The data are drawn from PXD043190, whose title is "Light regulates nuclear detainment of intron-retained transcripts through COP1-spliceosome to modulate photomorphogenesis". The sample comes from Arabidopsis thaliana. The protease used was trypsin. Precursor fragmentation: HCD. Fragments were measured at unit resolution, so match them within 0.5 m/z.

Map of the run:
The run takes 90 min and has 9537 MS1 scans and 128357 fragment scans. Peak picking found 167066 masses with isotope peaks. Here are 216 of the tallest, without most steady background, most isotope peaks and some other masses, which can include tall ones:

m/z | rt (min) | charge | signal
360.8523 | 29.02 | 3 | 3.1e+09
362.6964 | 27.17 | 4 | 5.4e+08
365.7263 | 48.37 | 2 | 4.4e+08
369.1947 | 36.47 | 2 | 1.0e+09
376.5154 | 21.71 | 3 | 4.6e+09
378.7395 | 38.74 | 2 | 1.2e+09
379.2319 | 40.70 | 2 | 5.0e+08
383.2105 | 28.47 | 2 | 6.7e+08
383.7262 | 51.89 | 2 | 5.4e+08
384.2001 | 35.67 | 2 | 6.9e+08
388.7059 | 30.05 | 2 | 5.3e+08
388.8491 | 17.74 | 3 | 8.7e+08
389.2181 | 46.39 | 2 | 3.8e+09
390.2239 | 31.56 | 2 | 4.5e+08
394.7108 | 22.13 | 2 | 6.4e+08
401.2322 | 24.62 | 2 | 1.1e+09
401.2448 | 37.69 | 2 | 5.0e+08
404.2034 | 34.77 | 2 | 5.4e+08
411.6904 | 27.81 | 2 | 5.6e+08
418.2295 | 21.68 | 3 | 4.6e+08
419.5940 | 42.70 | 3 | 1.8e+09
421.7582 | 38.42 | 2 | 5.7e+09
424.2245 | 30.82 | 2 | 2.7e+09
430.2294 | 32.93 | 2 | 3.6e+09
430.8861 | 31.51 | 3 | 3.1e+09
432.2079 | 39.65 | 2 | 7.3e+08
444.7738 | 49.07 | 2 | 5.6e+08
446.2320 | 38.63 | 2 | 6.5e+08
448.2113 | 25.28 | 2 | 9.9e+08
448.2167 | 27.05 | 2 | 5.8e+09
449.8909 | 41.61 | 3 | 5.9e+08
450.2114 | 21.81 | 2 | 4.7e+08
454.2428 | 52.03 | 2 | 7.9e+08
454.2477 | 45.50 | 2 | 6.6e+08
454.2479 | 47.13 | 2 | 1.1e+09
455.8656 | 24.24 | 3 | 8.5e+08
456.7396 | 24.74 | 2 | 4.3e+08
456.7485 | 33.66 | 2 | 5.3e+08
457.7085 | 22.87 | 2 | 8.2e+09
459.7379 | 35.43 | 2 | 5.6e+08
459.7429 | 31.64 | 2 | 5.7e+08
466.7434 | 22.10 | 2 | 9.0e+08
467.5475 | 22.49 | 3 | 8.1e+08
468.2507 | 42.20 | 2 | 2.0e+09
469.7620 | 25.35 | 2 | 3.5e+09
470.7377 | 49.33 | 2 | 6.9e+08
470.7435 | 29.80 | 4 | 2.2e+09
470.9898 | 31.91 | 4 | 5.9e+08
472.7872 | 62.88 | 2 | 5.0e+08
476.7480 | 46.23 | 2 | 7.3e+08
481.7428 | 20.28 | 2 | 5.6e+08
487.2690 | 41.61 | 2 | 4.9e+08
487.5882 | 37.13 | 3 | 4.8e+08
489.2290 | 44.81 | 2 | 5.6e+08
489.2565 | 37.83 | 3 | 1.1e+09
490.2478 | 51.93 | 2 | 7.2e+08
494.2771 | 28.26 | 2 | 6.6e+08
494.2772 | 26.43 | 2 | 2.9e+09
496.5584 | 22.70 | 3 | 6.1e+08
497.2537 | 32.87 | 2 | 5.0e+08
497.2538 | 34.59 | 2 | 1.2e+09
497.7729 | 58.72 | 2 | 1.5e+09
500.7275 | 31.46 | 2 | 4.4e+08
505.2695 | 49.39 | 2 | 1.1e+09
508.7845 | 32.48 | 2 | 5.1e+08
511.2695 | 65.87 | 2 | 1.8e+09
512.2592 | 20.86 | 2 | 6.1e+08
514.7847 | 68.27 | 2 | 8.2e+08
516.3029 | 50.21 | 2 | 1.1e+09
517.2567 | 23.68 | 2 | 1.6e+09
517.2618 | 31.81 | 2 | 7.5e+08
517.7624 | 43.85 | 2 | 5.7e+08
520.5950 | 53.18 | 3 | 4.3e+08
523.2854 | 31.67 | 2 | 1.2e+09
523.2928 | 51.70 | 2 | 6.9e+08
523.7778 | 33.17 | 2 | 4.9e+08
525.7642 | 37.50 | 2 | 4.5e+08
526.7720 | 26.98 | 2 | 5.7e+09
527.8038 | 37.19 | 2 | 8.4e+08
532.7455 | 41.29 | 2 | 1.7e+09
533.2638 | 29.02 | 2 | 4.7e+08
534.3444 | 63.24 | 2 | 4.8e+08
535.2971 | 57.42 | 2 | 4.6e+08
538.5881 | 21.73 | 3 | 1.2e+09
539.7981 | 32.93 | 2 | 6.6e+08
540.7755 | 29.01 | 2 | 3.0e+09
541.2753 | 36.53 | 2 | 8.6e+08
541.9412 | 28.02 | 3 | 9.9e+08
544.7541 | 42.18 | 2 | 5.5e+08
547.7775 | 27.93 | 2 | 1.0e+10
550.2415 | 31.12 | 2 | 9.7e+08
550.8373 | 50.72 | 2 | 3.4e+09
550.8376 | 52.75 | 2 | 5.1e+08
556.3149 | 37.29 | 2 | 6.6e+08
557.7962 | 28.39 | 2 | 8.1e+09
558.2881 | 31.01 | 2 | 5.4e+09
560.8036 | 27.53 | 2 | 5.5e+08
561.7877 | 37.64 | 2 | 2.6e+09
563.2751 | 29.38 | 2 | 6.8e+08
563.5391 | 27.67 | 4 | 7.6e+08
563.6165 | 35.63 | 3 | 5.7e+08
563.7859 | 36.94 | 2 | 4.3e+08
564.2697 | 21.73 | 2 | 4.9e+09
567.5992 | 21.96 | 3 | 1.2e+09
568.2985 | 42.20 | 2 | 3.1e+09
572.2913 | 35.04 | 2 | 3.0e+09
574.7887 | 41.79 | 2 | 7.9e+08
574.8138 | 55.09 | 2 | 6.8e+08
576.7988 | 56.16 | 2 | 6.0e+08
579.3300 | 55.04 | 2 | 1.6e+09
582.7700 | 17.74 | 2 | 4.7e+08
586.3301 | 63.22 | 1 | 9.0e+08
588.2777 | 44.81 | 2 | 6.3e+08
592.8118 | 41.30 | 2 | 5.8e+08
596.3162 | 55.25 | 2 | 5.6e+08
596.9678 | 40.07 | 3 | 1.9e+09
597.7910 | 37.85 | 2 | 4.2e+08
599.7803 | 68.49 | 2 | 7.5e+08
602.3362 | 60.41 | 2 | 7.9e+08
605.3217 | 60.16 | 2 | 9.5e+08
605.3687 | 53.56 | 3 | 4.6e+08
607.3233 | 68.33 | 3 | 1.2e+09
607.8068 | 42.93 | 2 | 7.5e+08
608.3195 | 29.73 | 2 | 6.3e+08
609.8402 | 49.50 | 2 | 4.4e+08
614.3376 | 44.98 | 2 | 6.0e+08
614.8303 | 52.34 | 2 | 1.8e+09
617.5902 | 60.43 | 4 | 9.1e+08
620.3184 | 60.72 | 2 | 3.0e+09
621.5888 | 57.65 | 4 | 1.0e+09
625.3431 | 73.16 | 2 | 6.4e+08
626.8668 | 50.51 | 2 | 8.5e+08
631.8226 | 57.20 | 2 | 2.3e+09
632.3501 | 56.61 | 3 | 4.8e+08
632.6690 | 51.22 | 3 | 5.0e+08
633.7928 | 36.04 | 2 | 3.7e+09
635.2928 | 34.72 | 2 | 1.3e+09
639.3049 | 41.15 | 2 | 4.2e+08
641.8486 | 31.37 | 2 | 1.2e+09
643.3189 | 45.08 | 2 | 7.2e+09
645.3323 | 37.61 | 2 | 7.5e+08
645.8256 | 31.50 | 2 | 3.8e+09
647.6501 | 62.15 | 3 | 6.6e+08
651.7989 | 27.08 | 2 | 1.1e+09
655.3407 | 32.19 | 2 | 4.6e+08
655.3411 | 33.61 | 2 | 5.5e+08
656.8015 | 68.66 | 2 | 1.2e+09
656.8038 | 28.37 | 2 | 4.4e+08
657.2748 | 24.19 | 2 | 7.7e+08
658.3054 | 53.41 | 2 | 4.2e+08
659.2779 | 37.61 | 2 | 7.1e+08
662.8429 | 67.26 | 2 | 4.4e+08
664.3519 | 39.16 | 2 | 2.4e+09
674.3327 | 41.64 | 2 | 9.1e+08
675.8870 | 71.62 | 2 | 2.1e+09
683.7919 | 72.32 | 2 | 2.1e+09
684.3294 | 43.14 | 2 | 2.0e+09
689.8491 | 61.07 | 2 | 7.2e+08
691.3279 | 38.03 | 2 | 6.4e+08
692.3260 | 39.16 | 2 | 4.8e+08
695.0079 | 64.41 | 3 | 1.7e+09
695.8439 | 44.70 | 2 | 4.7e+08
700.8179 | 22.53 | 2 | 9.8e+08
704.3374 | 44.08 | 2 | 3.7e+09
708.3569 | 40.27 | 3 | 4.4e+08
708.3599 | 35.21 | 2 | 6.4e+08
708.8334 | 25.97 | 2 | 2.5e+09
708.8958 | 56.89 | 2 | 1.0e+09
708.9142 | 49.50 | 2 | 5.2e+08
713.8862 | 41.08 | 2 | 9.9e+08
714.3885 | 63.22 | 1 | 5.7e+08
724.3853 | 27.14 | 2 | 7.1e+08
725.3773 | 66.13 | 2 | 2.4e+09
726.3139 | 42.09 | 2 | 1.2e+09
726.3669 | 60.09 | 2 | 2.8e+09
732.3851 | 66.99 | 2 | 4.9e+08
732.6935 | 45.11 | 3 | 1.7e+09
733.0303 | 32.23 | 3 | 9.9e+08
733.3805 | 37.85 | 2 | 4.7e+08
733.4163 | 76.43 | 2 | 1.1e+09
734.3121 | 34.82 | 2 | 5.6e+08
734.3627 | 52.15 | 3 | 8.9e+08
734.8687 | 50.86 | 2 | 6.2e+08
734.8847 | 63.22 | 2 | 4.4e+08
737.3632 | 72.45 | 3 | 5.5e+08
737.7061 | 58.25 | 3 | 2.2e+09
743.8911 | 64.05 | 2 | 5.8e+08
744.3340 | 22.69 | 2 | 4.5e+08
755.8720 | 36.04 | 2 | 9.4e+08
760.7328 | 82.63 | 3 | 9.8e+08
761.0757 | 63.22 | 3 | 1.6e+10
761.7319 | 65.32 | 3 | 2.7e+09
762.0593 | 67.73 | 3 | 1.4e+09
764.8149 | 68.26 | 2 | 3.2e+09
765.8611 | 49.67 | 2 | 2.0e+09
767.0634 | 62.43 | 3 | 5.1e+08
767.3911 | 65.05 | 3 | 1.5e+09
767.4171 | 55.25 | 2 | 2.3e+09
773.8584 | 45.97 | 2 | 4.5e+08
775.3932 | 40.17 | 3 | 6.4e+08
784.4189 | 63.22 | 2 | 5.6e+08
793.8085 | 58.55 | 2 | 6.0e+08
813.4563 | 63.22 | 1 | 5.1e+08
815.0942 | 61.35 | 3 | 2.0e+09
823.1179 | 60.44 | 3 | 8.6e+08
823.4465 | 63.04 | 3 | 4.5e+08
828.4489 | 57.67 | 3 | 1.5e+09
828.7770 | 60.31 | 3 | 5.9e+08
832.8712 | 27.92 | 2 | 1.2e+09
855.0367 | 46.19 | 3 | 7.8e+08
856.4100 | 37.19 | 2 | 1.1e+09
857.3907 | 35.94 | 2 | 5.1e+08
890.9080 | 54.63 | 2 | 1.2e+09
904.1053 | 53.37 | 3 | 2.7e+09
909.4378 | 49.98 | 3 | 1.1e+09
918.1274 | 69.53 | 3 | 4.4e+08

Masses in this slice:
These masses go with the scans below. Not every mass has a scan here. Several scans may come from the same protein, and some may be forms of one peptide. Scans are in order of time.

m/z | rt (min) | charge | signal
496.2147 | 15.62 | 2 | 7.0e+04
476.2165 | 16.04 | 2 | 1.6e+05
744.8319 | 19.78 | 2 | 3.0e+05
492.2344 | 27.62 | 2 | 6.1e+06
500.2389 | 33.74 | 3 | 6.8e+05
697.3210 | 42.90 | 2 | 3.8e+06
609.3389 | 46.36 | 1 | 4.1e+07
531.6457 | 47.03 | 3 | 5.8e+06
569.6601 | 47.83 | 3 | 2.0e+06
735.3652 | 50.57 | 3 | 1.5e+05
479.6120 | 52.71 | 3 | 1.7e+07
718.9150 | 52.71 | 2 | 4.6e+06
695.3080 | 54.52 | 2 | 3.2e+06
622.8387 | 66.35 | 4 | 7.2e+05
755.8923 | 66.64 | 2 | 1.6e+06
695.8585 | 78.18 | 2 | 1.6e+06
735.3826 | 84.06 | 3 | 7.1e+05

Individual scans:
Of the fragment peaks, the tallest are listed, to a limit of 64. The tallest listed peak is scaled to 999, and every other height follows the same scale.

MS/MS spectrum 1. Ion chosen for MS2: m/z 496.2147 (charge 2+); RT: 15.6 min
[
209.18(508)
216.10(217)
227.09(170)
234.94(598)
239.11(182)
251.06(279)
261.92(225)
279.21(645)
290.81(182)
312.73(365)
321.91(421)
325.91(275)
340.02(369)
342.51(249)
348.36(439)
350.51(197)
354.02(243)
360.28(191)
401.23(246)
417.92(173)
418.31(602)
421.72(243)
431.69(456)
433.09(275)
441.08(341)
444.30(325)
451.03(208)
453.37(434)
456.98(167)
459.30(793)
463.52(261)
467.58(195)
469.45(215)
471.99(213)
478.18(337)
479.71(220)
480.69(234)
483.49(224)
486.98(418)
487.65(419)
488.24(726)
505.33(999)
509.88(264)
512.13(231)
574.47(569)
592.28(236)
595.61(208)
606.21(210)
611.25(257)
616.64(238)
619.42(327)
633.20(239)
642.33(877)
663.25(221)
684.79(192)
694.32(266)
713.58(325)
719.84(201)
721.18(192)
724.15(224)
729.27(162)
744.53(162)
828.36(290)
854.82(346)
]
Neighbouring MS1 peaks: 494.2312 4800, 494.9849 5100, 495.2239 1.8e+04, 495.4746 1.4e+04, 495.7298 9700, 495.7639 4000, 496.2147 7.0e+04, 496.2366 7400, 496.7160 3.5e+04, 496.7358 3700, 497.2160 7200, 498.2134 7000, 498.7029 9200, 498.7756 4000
Ions assigned:
y4	418.31
y5	505.33
y6	642.33
y6²⁺	321.91
y7	713.58
y8	828.36
b2	279.21
b5	574.47
y4-NH3	401.23
a2	251.06
precursor-H2O²⁺	487.65
Possible peptides: {"YDAHSGGER": "weak"}
Protein: 26S proteasome regulatory subunit 4 homolog A (RPT2A, Q9SZD4), if the peptide is right

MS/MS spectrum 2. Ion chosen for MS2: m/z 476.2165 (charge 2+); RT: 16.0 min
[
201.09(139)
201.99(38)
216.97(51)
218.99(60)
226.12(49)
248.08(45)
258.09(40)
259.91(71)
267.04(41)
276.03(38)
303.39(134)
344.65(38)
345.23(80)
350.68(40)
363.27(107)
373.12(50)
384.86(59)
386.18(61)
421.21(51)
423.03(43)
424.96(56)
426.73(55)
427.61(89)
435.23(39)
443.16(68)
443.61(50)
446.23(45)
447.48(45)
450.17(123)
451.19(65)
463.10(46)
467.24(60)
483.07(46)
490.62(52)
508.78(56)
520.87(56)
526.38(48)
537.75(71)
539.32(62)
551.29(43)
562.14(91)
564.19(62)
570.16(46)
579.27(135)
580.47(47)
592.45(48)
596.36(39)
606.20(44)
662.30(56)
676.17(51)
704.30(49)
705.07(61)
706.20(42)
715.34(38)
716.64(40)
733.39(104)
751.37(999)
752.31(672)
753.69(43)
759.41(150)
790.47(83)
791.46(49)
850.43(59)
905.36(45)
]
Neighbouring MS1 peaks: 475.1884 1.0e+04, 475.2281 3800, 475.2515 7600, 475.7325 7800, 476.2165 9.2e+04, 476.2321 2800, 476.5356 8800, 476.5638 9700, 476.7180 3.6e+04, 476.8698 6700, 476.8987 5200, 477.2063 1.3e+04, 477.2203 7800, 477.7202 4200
Ions assigned:
y3	363.27
y4	450.17
y5	579.27
y7	751.37
y8	850.43
b2	201.09
b4	373.12
y7-H2O	733.39
y3-H2O or a4	345.23
y5 iso1	580.47
Possible peptides: {"TVGDESSEK": "very strong"}
Protein: Chloroplast stem-loop binding protein of 41 kDa a, chloroplastic (CSP41A, Q9LYA9)

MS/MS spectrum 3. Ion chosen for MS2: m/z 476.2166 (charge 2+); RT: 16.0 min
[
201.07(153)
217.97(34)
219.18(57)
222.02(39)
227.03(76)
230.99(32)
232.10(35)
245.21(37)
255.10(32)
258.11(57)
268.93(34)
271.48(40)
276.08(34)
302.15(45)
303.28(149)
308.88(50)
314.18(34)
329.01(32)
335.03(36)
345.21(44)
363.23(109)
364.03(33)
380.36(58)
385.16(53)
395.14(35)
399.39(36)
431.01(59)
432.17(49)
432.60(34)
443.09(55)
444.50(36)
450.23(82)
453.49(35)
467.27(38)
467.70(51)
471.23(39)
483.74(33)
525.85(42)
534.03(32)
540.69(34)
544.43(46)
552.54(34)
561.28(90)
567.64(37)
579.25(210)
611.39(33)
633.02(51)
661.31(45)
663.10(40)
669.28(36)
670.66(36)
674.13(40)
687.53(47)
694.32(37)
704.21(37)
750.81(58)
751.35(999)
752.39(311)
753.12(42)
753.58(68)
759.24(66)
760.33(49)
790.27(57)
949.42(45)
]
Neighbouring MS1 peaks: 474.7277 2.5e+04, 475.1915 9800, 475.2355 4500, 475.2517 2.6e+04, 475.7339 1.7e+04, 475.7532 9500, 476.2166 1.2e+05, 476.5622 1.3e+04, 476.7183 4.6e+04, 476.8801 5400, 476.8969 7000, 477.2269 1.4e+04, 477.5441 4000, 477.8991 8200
Same precursor as scan 2 and at about the same time. Recurring here: scan 2's b2, y3, y4, y5 and y7.
Ions assigned:
y2	276.08
y3	363.23
y4	450.23
y5	579.25
y6	694.32
y7	751.35
b2	201.07
y5-H2O or a6	561.28
y3 iso1	364.03
y7 iso1	752.39
Possible peptides: {"TVGDESSEK": "very strong"}
Protein: Chloroplast stem-loop binding protein of 41 kDa a, chloroplastic (CSP41A, Q9LYA9)

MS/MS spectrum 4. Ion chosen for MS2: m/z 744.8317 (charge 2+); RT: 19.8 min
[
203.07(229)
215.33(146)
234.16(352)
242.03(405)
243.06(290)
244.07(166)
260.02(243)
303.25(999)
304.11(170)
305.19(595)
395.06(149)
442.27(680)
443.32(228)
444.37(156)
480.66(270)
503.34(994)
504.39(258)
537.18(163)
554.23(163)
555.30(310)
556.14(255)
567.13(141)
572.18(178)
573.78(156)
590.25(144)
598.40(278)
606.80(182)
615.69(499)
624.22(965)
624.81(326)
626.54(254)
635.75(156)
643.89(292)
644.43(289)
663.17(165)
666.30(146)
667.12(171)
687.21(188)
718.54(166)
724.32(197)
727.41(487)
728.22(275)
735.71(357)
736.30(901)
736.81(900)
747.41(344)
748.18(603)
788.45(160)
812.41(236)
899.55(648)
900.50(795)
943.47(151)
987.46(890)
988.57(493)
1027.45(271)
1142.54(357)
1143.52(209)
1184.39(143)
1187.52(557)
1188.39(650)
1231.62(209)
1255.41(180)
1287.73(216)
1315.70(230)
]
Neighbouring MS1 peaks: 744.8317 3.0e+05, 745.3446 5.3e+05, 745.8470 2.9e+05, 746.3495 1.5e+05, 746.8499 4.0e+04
Ions assigned:
y2	234.16
y3	305.19
y4	442.27
y5	555.30
y7	812.41
y8	899.55
y9	1027.45
y10	1142.54
y12²⁺	643.89
b2	203.07
b3	260.02
b6	590.25
b11	1184.39
b12	1255.41
y6-NH3	666.30
b3-H2O	242.03
b6-H2O	572.18
precursor-H2O²⁺	736.30
precursor-NH3²⁺	736.81
y4 iso1	443.32
y10 iso1	1143.52
Possible peptides: {"DSGSDQSEQLHASK": "very strong"}
Protein: Conserved oligomeric Golgi complex subunit 4 (COG4, Q8L838)

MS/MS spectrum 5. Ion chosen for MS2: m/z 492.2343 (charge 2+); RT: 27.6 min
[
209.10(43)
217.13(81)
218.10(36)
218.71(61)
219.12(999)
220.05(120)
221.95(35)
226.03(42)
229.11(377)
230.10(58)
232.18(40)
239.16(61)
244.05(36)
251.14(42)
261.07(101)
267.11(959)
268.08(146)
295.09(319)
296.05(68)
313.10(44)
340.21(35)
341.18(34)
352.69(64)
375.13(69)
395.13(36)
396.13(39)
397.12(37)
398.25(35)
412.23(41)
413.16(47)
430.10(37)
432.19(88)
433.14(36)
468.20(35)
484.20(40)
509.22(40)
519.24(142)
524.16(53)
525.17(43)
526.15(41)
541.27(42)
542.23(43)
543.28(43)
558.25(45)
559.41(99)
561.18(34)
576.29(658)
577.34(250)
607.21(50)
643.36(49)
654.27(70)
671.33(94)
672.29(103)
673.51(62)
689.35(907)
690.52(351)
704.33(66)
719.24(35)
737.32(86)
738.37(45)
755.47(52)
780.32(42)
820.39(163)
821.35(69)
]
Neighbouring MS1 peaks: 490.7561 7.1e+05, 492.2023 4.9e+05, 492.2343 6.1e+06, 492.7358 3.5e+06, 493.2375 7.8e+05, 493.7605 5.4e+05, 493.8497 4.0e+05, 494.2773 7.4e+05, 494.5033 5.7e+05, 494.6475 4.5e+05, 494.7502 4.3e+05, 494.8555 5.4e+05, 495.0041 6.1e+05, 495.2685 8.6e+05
Ions assigned:
y2	261.07
y3	375.13
y4	432.19
y5	519.24
y6	576.29
y7	689.35
y8	820.39
b2	295.09
y6-H2O	558.25
y7-H2O	671.33
y7-NH3	672.29
a2	267.11
y4 iso1	433.14
y6 iso1	577.34
y7 iso1	690.52
y8 iso1	821.35
Possible peptides: {"YMIGSGNNK": "very strong"}
Protein: Chloroplast stem-loop binding protein of 41 kDa a, chloroplastic (CSP41A, Q9LYA9)

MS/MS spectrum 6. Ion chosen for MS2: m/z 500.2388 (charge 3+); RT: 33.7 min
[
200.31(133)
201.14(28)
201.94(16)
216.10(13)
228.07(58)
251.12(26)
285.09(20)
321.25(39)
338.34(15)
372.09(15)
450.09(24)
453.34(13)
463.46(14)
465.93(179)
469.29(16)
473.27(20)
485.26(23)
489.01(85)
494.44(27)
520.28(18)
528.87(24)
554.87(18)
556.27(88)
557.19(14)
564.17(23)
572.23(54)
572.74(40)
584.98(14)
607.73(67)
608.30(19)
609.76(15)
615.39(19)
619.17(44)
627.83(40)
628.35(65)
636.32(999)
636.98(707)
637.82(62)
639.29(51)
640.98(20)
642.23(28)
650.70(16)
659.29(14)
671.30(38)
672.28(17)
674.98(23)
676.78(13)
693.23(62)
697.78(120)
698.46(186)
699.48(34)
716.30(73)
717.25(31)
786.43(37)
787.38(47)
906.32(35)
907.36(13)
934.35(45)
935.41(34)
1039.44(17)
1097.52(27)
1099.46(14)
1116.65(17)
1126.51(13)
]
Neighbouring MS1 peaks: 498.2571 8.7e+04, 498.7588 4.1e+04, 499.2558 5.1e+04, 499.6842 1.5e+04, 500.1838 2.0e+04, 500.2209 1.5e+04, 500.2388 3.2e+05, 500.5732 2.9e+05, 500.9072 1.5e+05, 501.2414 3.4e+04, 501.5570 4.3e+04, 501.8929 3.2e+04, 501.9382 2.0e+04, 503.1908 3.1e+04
Ions assigned:
y3	485.26
y4	556.27
y5	671.30
y6	786.43
y8²⁺	528.87
y10²⁺	607.73
y11²⁺	636.32
b2	228.07
a2	200.31
precursor-H2O³⁺	494.44
y5 iso1	672.28
Possible peptides: {"NIGASNRDDAFYR": "very strong"}
Protein: Probable eukaryotic translation initiation factor 5-1 (At1g36730, Q9C8F1)

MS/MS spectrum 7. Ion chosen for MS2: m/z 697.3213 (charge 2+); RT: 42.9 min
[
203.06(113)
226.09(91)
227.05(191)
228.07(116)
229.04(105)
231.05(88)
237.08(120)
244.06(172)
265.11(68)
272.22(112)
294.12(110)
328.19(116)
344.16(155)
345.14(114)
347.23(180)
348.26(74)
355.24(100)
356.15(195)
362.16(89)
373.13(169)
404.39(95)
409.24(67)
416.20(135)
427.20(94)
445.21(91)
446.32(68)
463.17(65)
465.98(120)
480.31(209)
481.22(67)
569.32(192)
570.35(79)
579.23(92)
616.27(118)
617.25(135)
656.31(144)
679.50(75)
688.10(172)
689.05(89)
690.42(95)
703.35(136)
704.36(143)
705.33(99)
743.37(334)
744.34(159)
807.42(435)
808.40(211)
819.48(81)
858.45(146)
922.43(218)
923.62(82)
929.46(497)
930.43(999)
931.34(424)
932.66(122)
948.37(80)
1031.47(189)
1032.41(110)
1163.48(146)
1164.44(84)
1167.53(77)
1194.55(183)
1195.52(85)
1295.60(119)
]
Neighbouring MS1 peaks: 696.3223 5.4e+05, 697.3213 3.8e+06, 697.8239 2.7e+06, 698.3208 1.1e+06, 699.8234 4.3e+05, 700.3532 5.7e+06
Ions assigned:
y2	294.12
y4	480.31
y5	579.23
y7	807.42
y7²⁺	404.39
y8	922.43
b2	244.06
b3	373.13
y4-NH3	463.17
b2-H2O	226.09
b2-NH3	227.05
b3-NH3	356.15
a6	656.31
y4 iso1	481.22
y7 iso1	808.40
y8 iso1	923.62
Possible peptides: {"QDEVDPMVSVM[Oxidation]K": "strong"}
Protein: 26S proteasome regulatory subunit 4 homolog A (RPT2A, Q9SZD4) (or a close relative)

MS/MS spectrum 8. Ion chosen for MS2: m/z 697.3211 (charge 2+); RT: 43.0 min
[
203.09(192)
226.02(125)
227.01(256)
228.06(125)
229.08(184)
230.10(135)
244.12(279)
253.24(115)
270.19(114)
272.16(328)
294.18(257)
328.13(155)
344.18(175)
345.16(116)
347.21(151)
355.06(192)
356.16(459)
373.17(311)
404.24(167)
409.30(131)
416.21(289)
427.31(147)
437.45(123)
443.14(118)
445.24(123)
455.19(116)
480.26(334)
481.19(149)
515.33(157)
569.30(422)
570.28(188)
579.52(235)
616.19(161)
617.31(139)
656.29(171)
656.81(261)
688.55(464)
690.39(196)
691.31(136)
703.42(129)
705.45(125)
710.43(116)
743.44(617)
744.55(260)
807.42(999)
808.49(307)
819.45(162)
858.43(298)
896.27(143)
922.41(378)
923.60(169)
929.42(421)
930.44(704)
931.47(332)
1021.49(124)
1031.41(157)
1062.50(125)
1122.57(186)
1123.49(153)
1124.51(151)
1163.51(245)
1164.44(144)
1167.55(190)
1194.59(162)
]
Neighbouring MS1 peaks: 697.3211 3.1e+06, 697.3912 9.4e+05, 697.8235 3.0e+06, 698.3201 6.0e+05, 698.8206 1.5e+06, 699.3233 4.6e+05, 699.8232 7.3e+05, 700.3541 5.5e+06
The same precursor as scan 7 and at about the same time. The peaks in common include scan 7's b2, b3, y2, y4, y7, y7²⁺ and y8.
Ions assigned:
y2	294.18
y4	480.26
y6	710.43
y7	807.42
y7²⁺	404.24
y8	922.41
y9	1021.49
b2	244.12
b3	373.17
b2-H2O	226.02
b2-NH3	227.01
b3-H2O	355.06
b3-NH3	356.16
b4-NH3	455.19
b5-H2O	569.30
a6	656.29
precursor-H2O²⁺	688.55
y7 iso1	808.49
y8 iso1	923.60
Possible peptides: {"QDEVDPMVSVM[Oxidation]K": "very strong"}
Protein: 26S proteasome regulatory subunit 4 homolog A (RPT2A, Q9SZD4) (or a close relative)

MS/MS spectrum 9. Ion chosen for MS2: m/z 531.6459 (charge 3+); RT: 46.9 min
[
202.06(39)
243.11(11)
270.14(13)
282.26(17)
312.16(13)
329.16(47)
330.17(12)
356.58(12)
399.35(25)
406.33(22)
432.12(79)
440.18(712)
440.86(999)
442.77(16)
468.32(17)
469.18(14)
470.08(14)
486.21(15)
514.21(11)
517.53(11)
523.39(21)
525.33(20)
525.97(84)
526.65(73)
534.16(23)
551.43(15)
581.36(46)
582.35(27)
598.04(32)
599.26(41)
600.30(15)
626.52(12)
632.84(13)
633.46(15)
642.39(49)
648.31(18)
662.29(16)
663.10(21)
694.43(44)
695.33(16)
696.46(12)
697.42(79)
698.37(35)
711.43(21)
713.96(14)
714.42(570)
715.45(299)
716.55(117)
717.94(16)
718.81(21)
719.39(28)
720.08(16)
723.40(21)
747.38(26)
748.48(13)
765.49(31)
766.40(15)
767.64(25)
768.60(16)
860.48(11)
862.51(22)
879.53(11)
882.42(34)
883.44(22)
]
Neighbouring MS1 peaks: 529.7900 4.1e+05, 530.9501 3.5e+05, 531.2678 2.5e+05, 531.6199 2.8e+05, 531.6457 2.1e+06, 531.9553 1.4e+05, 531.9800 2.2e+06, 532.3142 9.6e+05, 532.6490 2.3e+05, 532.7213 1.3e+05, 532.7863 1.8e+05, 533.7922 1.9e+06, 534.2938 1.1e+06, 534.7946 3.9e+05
Ions assigned:
y3	329.16
y6	711.43
y8²⁺	440.18
y11²⁺	598.04
y13²⁺	718.81
b3	399.35
b5	599.26
b6	714.42
b7²⁺	406.33
b8	882.42
y6-NH3	694.43
precursor-H2O³⁺	525.97
b5 iso1	600.30
y6-NH3 iso1	695.33
b6 iso1	715.45
b8 iso1	883.44
Possible peptides: {"RIESLDPALLRPGR": "very strong"}
Protein: 26S proteasome regulatory subunit 4 homolog A (RPT2A, Q9SZD4) (or a close relative)

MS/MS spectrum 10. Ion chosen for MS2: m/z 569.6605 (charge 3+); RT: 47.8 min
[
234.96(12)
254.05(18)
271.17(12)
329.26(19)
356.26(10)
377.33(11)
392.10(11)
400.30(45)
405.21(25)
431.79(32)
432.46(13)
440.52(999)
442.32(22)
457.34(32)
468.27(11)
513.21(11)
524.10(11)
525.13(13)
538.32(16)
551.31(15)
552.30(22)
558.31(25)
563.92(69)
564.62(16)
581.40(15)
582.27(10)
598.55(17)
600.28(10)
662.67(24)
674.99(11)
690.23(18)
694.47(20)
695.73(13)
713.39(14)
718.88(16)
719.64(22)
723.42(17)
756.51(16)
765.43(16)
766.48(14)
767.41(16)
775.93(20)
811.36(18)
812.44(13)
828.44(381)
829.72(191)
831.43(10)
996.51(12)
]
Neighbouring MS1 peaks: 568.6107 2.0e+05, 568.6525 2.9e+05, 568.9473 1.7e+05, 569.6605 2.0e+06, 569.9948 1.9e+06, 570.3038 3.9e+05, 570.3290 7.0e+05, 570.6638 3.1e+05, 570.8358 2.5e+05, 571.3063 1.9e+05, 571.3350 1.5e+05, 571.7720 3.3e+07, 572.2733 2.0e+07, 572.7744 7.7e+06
Ions assigned:
y8²⁺	440.52
y12²⁺	662.67
y12³⁺	442.32
b7	828.44
y6-NH3	694.47
precursor-H2O³⁺	563.92
Possible peptides: {"NRIESLDPALLRPGR": "very strong"}
Protein: 26S proteasome regulatory subunit 4 homolog A (RPT2A, Q9SZD4) (or a close relative)

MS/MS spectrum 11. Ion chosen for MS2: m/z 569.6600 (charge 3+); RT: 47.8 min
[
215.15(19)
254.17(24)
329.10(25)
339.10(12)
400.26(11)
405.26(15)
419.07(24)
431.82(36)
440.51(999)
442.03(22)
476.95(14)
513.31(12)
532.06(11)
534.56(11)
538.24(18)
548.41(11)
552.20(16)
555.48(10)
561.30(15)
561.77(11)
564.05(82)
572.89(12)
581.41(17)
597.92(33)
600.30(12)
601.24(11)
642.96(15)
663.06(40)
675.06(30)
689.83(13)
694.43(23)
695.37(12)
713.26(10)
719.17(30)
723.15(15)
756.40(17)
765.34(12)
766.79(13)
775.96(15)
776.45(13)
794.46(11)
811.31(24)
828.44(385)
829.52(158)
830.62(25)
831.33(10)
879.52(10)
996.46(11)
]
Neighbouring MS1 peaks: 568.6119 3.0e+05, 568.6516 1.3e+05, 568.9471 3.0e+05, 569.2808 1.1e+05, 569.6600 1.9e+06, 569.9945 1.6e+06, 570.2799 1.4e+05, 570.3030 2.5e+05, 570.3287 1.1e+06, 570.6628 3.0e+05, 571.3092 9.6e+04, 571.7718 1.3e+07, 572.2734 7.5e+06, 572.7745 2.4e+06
The same precursor as scan 10 and at about the same time. Recurring here: that scan's b7, y8²⁺ and y12³⁺.
Ions assigned:
y3	329.10
y8²⁺	440.51
y11²⁺	597.92
y12³⁺	442.03
y13²⁺	719.17
b7	828.44
y6-NH3	694.43
b2-NH3	254.17
b7-NH3	811.31
precursor-H2O³⁺	564.05
y6-NH3 iso1	695.37
b7 iso1	829.52
Possible peptides: {"NRIESLDPALLRPGR": "very strong"}
Protein: 26S proteasome regulatory subunit 4 homolog A (RPT2A, Q9SZD4) (or a close relative)

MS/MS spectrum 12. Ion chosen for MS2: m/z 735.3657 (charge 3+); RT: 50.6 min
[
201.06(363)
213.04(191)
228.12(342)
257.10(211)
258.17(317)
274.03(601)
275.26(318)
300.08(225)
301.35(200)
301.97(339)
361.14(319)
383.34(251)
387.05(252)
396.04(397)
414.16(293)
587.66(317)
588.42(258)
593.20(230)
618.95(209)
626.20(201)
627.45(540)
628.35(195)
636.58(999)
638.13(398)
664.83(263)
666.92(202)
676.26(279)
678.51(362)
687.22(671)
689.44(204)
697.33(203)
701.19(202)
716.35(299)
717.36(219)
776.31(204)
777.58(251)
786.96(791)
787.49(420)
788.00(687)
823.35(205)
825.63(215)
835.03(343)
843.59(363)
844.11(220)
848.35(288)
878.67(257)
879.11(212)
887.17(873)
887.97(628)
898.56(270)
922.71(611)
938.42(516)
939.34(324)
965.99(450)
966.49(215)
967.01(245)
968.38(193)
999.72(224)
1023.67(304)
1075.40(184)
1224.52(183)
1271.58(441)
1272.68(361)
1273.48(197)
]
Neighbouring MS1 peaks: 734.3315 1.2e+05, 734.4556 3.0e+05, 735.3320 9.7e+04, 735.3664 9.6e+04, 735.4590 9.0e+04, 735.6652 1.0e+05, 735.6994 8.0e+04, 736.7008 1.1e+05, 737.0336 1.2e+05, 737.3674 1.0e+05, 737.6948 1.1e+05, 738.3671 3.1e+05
Ions assigned:
y6	676.26
y7	823.35
y8	938.42
y9	1075.40
y10²⁺	587.66
y11	1271.58
y11²⁺	636.58
y12²⁺	687.22
y14²⁺	786.96
y15²⁺	843.59
y16²⁺	887.17
y17²⁺	922.71
y18²⁺	965.99
y19²⁺	1023.67
b3	274.03
b4	361.14
y2-H2O	257.10
b5-H2O	414.16
y8 iso1	939.34
y11 iso1	1272.68
Possible peptides: {"TGDSASLTVTPVHDFTSNVQK": "very strong"}
Protein: hypothetical protein (AT9943_LOCUS14341, A0A7G2ETM9)

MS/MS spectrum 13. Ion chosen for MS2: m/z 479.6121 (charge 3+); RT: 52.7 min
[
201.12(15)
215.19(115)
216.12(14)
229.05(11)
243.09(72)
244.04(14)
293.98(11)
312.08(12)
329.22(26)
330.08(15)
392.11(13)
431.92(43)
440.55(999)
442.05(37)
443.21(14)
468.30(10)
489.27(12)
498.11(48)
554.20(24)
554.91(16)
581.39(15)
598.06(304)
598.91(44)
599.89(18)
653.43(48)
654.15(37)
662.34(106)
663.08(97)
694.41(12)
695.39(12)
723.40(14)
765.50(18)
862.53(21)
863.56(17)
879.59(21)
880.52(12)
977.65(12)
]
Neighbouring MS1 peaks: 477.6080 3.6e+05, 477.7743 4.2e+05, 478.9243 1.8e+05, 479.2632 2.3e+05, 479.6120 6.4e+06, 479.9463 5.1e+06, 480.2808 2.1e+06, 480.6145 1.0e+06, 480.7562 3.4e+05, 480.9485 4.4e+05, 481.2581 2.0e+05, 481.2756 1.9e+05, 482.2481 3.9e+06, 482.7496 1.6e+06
Against scan 9, this peptide measures about 156.10 Da lighter. The peaks in common include scan 9's y3, y8²⁺ and y11²⁺. Shifted by that mass: that scan's b3 to 243.09 (b2 here).
Ions assigned:
y3	329.22
y8	879.59
y8²⁺	440.55
y9²⁺	498.11
y10²⁺	554.20
y11²⁺	598.06
y12²⁺	662.34
y12³⁺	442.05
b2	243.09
y8-NH3	862.53
y12-H2O²⁺	653.43
a2 or y2-NH3	215.19
y8 iso1	880.52
Possible peptides: {"IESLDPALLRPGR": "very strong"}
Protein: 26S proteasome regulatory subunit 4 homolog A (RPT2A, Q9SZD4) (or a close relative)

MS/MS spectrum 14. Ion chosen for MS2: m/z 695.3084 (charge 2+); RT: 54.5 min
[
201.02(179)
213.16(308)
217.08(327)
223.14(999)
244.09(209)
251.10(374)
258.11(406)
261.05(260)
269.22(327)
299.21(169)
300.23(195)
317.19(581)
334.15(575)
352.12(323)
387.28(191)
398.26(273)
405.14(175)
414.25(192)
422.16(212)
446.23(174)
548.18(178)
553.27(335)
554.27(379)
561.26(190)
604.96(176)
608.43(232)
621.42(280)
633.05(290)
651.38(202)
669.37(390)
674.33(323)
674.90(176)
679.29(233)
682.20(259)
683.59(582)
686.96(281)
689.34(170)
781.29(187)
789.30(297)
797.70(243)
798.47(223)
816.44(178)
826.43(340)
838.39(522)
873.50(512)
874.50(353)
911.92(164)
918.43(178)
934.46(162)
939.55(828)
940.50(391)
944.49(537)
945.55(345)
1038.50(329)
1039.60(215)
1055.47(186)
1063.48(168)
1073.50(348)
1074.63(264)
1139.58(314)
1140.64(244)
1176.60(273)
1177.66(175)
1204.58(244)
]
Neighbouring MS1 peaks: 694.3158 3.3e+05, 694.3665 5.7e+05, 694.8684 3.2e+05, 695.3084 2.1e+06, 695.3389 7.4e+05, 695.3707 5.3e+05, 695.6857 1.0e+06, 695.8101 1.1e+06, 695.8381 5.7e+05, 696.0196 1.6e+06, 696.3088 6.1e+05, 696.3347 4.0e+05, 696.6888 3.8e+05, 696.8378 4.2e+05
Ions assigned:
y2	269.22
y3	398.26
y5	554.27
y6	669.37
y7	816.44
y8	873.50
y9	944.49
y10	1073.50
y11	1204.58
b3	317.19
b4	446.23
y2-H2O	251.10
y6-H2O	651.38
b3-H2O	299.21
b3-NH3	300.23
y8 iso1	874.50
y9 iso1	945.55
y10 iso1	1074.63
Possible peptides: {"NAMEAGFDGVEIH": "very strong"}
Protein: 12-oxophytodienoate reductase 1 (OPR1, Q8LAH7) (or a close relative)

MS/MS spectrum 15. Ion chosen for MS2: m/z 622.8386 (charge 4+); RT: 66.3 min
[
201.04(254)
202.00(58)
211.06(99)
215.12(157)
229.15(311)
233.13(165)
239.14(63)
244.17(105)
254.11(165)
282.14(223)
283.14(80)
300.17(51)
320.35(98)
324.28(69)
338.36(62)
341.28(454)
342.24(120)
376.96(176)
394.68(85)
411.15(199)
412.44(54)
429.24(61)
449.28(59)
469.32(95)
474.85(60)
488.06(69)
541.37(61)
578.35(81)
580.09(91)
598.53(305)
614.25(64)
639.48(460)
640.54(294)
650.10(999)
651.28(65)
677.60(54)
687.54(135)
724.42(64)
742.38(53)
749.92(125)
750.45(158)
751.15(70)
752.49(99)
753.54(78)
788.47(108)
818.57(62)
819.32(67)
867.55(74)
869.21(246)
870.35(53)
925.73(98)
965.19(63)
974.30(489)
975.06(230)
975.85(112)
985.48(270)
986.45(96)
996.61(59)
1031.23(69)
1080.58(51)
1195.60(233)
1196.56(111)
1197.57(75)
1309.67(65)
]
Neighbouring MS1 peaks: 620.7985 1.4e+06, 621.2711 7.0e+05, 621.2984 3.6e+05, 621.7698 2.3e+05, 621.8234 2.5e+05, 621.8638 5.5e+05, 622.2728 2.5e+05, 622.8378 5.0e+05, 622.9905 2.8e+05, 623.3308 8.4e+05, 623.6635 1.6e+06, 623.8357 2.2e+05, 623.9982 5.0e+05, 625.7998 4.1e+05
Ions assigned:
y2	244.17
y3	341.28
y4	469.32
y6	639.48
y8	867.55
y9	996.61
y13²⁺	749.92
y14²⁺	818.57
y17²⁺	974.30
y17³⁺	650.10
y18³⁺	687.54
b2	201.04
b3	300.17
b4	429.24
b4²⁺	215.12
y3-NH3	324.28
y17-H2O²⁺	965.19
b3-H2O	282.14
b4-H2O	411.15
y6²⁺ or b6²⁺	320.35
y7²⁺ or b7²⁺	376.96
y7 or b7	752.49
y15²⁺ or b15²⁺	869.21
y16²⁺ or b16²⁺	925.73
Possible peptides: {"EAVELPLTHPELYEDIGIKPPK": "very strong"}
Protein: 26S proteasome regulatory subunit 4 homolog A (RPT2A, Q9SZD4) (or a close relative)

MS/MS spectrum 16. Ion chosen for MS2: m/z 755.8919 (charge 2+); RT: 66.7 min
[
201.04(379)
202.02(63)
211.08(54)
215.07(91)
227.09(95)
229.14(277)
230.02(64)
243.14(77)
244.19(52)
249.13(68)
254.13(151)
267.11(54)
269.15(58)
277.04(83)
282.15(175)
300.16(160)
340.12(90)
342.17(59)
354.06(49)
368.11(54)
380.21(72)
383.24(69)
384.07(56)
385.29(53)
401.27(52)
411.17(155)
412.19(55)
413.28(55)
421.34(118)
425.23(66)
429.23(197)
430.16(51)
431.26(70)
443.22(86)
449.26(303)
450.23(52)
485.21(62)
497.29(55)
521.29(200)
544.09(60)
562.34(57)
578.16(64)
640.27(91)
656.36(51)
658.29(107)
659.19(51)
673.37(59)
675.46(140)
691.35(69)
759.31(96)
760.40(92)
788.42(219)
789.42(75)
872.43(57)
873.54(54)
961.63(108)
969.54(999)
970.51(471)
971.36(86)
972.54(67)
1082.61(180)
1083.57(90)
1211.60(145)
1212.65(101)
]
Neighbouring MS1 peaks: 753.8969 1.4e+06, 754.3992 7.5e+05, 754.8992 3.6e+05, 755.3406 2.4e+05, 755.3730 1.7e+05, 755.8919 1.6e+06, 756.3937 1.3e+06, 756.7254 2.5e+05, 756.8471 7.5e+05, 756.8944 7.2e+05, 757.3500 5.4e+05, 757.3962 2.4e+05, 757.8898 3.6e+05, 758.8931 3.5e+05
Relative to scan 15, this peptide measures about 977.56 Da lighter. Recurring here: scan 15's b2, b3 and b4. Moved by the same mass, divided by the ion's charge: scan 15's y17²⁺ to 485.21 (y8²⁺ here).
Ions assigned:
y4	521.29
y5	658.29
y6	759.31
y6²⁺	380.21
y7	872.43
y8	969.54
y8²⁺	485.21
y9	1082.61
y10	1211.60
y12²⁺	691.35
b2	201.04
b3	300.16
b4	429.23
y5-H2O	640.27
b3-H2O	282.15
b4-H2O	411.17
a4	401.27
b4 iso1	430.16
y5 iso1	659.19
y8 iso1	970.51
y9 iso1	1083.57
y10 iso1	1212.65
Possible peptides: {"EAVELPLTHPELY": "very strong"}
Protein: 26S proteasome regulatory subunit 4 homolog A (RPT2A, Q9SZD4) (or a close relative)

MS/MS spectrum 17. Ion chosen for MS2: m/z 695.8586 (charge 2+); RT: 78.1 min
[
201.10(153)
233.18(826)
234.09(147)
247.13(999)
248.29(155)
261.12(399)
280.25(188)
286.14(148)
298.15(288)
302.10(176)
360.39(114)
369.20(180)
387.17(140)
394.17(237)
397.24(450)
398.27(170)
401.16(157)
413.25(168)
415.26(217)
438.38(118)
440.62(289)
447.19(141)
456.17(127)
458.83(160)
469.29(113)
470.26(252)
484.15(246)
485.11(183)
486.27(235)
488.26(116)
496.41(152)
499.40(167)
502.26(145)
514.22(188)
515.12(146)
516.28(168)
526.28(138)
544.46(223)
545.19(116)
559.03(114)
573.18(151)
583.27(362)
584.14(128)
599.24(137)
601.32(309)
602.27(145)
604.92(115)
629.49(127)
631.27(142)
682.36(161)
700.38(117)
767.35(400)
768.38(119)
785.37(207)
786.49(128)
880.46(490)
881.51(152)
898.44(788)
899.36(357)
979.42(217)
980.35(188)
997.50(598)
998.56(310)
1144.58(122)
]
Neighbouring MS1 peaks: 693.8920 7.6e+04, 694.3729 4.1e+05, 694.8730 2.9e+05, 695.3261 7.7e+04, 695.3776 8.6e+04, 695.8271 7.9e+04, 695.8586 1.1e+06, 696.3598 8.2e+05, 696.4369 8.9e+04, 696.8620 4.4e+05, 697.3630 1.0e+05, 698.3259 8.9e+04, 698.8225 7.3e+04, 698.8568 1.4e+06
Ions assigned:
y2	247.13
y3	394.17
b3	286.14
b4	401.16
b5	514.22
b6	601.32
b8	785.37
b9	898.44
b10	997.50
b11	1144.58
b6-H2O	583.27
b8-H2O	767.35
b9-H2O	880.46
b10-H2O	979.42
a5	486.27
b6-H2O iso1	584.14
b6 iso1	602.27
b8-H2O iso1	768.38
b8 iso1	786.49
b9-H2O iso1	881.51
b9 iso1	899.36
b10 iso1	998.56
Possible peptides: {"VADDLSPSIVFID": "very strong"}
Protein: 26S proteasome regulatory subunit 4 homolog A (RPT2A, Q9SZD4) (or a close relative)

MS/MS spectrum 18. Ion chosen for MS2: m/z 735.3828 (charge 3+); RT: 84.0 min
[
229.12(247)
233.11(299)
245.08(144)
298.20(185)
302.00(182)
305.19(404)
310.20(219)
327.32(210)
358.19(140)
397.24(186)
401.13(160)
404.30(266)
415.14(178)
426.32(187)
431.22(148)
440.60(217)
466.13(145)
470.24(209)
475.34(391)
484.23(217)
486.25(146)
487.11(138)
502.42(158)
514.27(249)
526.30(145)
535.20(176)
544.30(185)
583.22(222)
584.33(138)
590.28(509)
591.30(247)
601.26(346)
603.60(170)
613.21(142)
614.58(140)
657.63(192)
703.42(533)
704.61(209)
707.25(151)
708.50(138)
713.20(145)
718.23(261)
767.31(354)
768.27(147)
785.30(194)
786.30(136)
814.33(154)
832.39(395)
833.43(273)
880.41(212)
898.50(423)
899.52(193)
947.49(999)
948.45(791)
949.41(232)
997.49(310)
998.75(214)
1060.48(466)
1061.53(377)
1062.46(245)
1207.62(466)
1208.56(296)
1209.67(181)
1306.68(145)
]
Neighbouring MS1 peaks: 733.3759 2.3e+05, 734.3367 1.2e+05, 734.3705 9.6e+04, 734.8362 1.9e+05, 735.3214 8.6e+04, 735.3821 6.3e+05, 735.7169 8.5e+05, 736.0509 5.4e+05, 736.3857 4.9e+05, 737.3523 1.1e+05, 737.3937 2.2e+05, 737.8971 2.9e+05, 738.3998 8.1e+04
Relative to scan 17, this peptide measures about 813.42 Da heavier. The peaks in common include that scan's b4, b5, b6, b8, b9 and b10. Shifted by that mass: scan 17's y2 to 1060.48 (y10 here), y3 to 1207.62 (y11 here).
Ions assigned:
y3	305.19
y4	404.30
y5	475.34
y6	590.28
y7	703.42
y8	832.39
y9	947.49
y10	1060.48
y11	1207.62
y12	1306.68
b4	401.13
b5	514.27
b6	601.26
b8	785.30
b9	898.50
b10	997.49
b6-H2O	583.22
b8-H2O	767.31
b9-H2O	880.41
a5	486.25
y6 iso1	591.30
y7 iso1	704.61
b8-H2O iso1	768.27
y8 iso1	833.43
b9 iso1	899.52
y10 iso1	1061.53
y11 iso1	1208.56
Possible peptides: {"VADDLSPSIVFIDEIDAVGTK": "very strong"}
Protein: 26S proteasome regulatory subunit 4 homolog A (RPT2A, Q9SZD4) (or a close relative)

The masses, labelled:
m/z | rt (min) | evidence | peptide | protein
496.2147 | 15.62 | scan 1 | YDAHSGGER (uncertain) | RPT2A, if the peptide is right
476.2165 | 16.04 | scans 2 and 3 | TVGDESSEK | CSP41A
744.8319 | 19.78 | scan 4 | DSGSDQSEQLHASK | COG4
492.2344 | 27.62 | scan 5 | YMIGSGNNK | CSP41A
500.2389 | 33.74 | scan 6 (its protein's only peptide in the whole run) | NIGASNRDDAFYR | At1g36730 (rests on one peptide)
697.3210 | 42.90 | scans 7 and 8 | QDEVDPMVSVM[Oxidation]K | RPT2A (or a close relative)
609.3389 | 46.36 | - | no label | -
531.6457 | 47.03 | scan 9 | RIESLDPALLRPGR | RPT2A (or a close relative)
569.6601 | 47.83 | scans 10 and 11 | NRIESLDPALLRPGR | RPT2A (or a close relative)
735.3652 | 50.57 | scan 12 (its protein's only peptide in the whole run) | TGDSASLTVTPVHDFTSNVQK | hypothetical protein (A0A7G2ETM9) (rests on one peptide)
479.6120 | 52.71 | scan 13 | IESLDPALLRPGR | RPT2A (or a close relative)
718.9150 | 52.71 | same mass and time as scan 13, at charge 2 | IESLDPALLRPGR | RPT2A (or a close relative)
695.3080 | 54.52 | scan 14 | NAMEAGFDGVEIH | OPR1 (or a close relative)
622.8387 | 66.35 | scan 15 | EAVELPLTHPELYEDIGIKPPK | RPT2A (or a close relative)
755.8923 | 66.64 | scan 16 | EAVELPLTHPELY | RPT2A (or a close relative)
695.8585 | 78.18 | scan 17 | VADDLSPSIVFID | RPT2A (or a close relative)
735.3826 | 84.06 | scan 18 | VADDLSPSIVFIDEIDAVGTK | RPT2A (or a close relative)

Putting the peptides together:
- Scans 2, 3 and 5: 2 peptides of Chloroplast stem-loop binding protein of 41 kDa a, chloroplastic (CSP41A, Q9LYA9). These scans cover residues 114-122 and 237-245 of its 406 residues.
- Scans 7, 8, 9, 10, 11, 13, 15, 16, 17 and 18: 8 peptides of 26S proteasome regulatory subunit 4 homolog A (RPT2A, Q9SZD4). These scans cover residues 167-178, 202-223, 276-296 and 335-349 of its 443 residues. Each could also come from a close relative. Scan 1 may belong here too.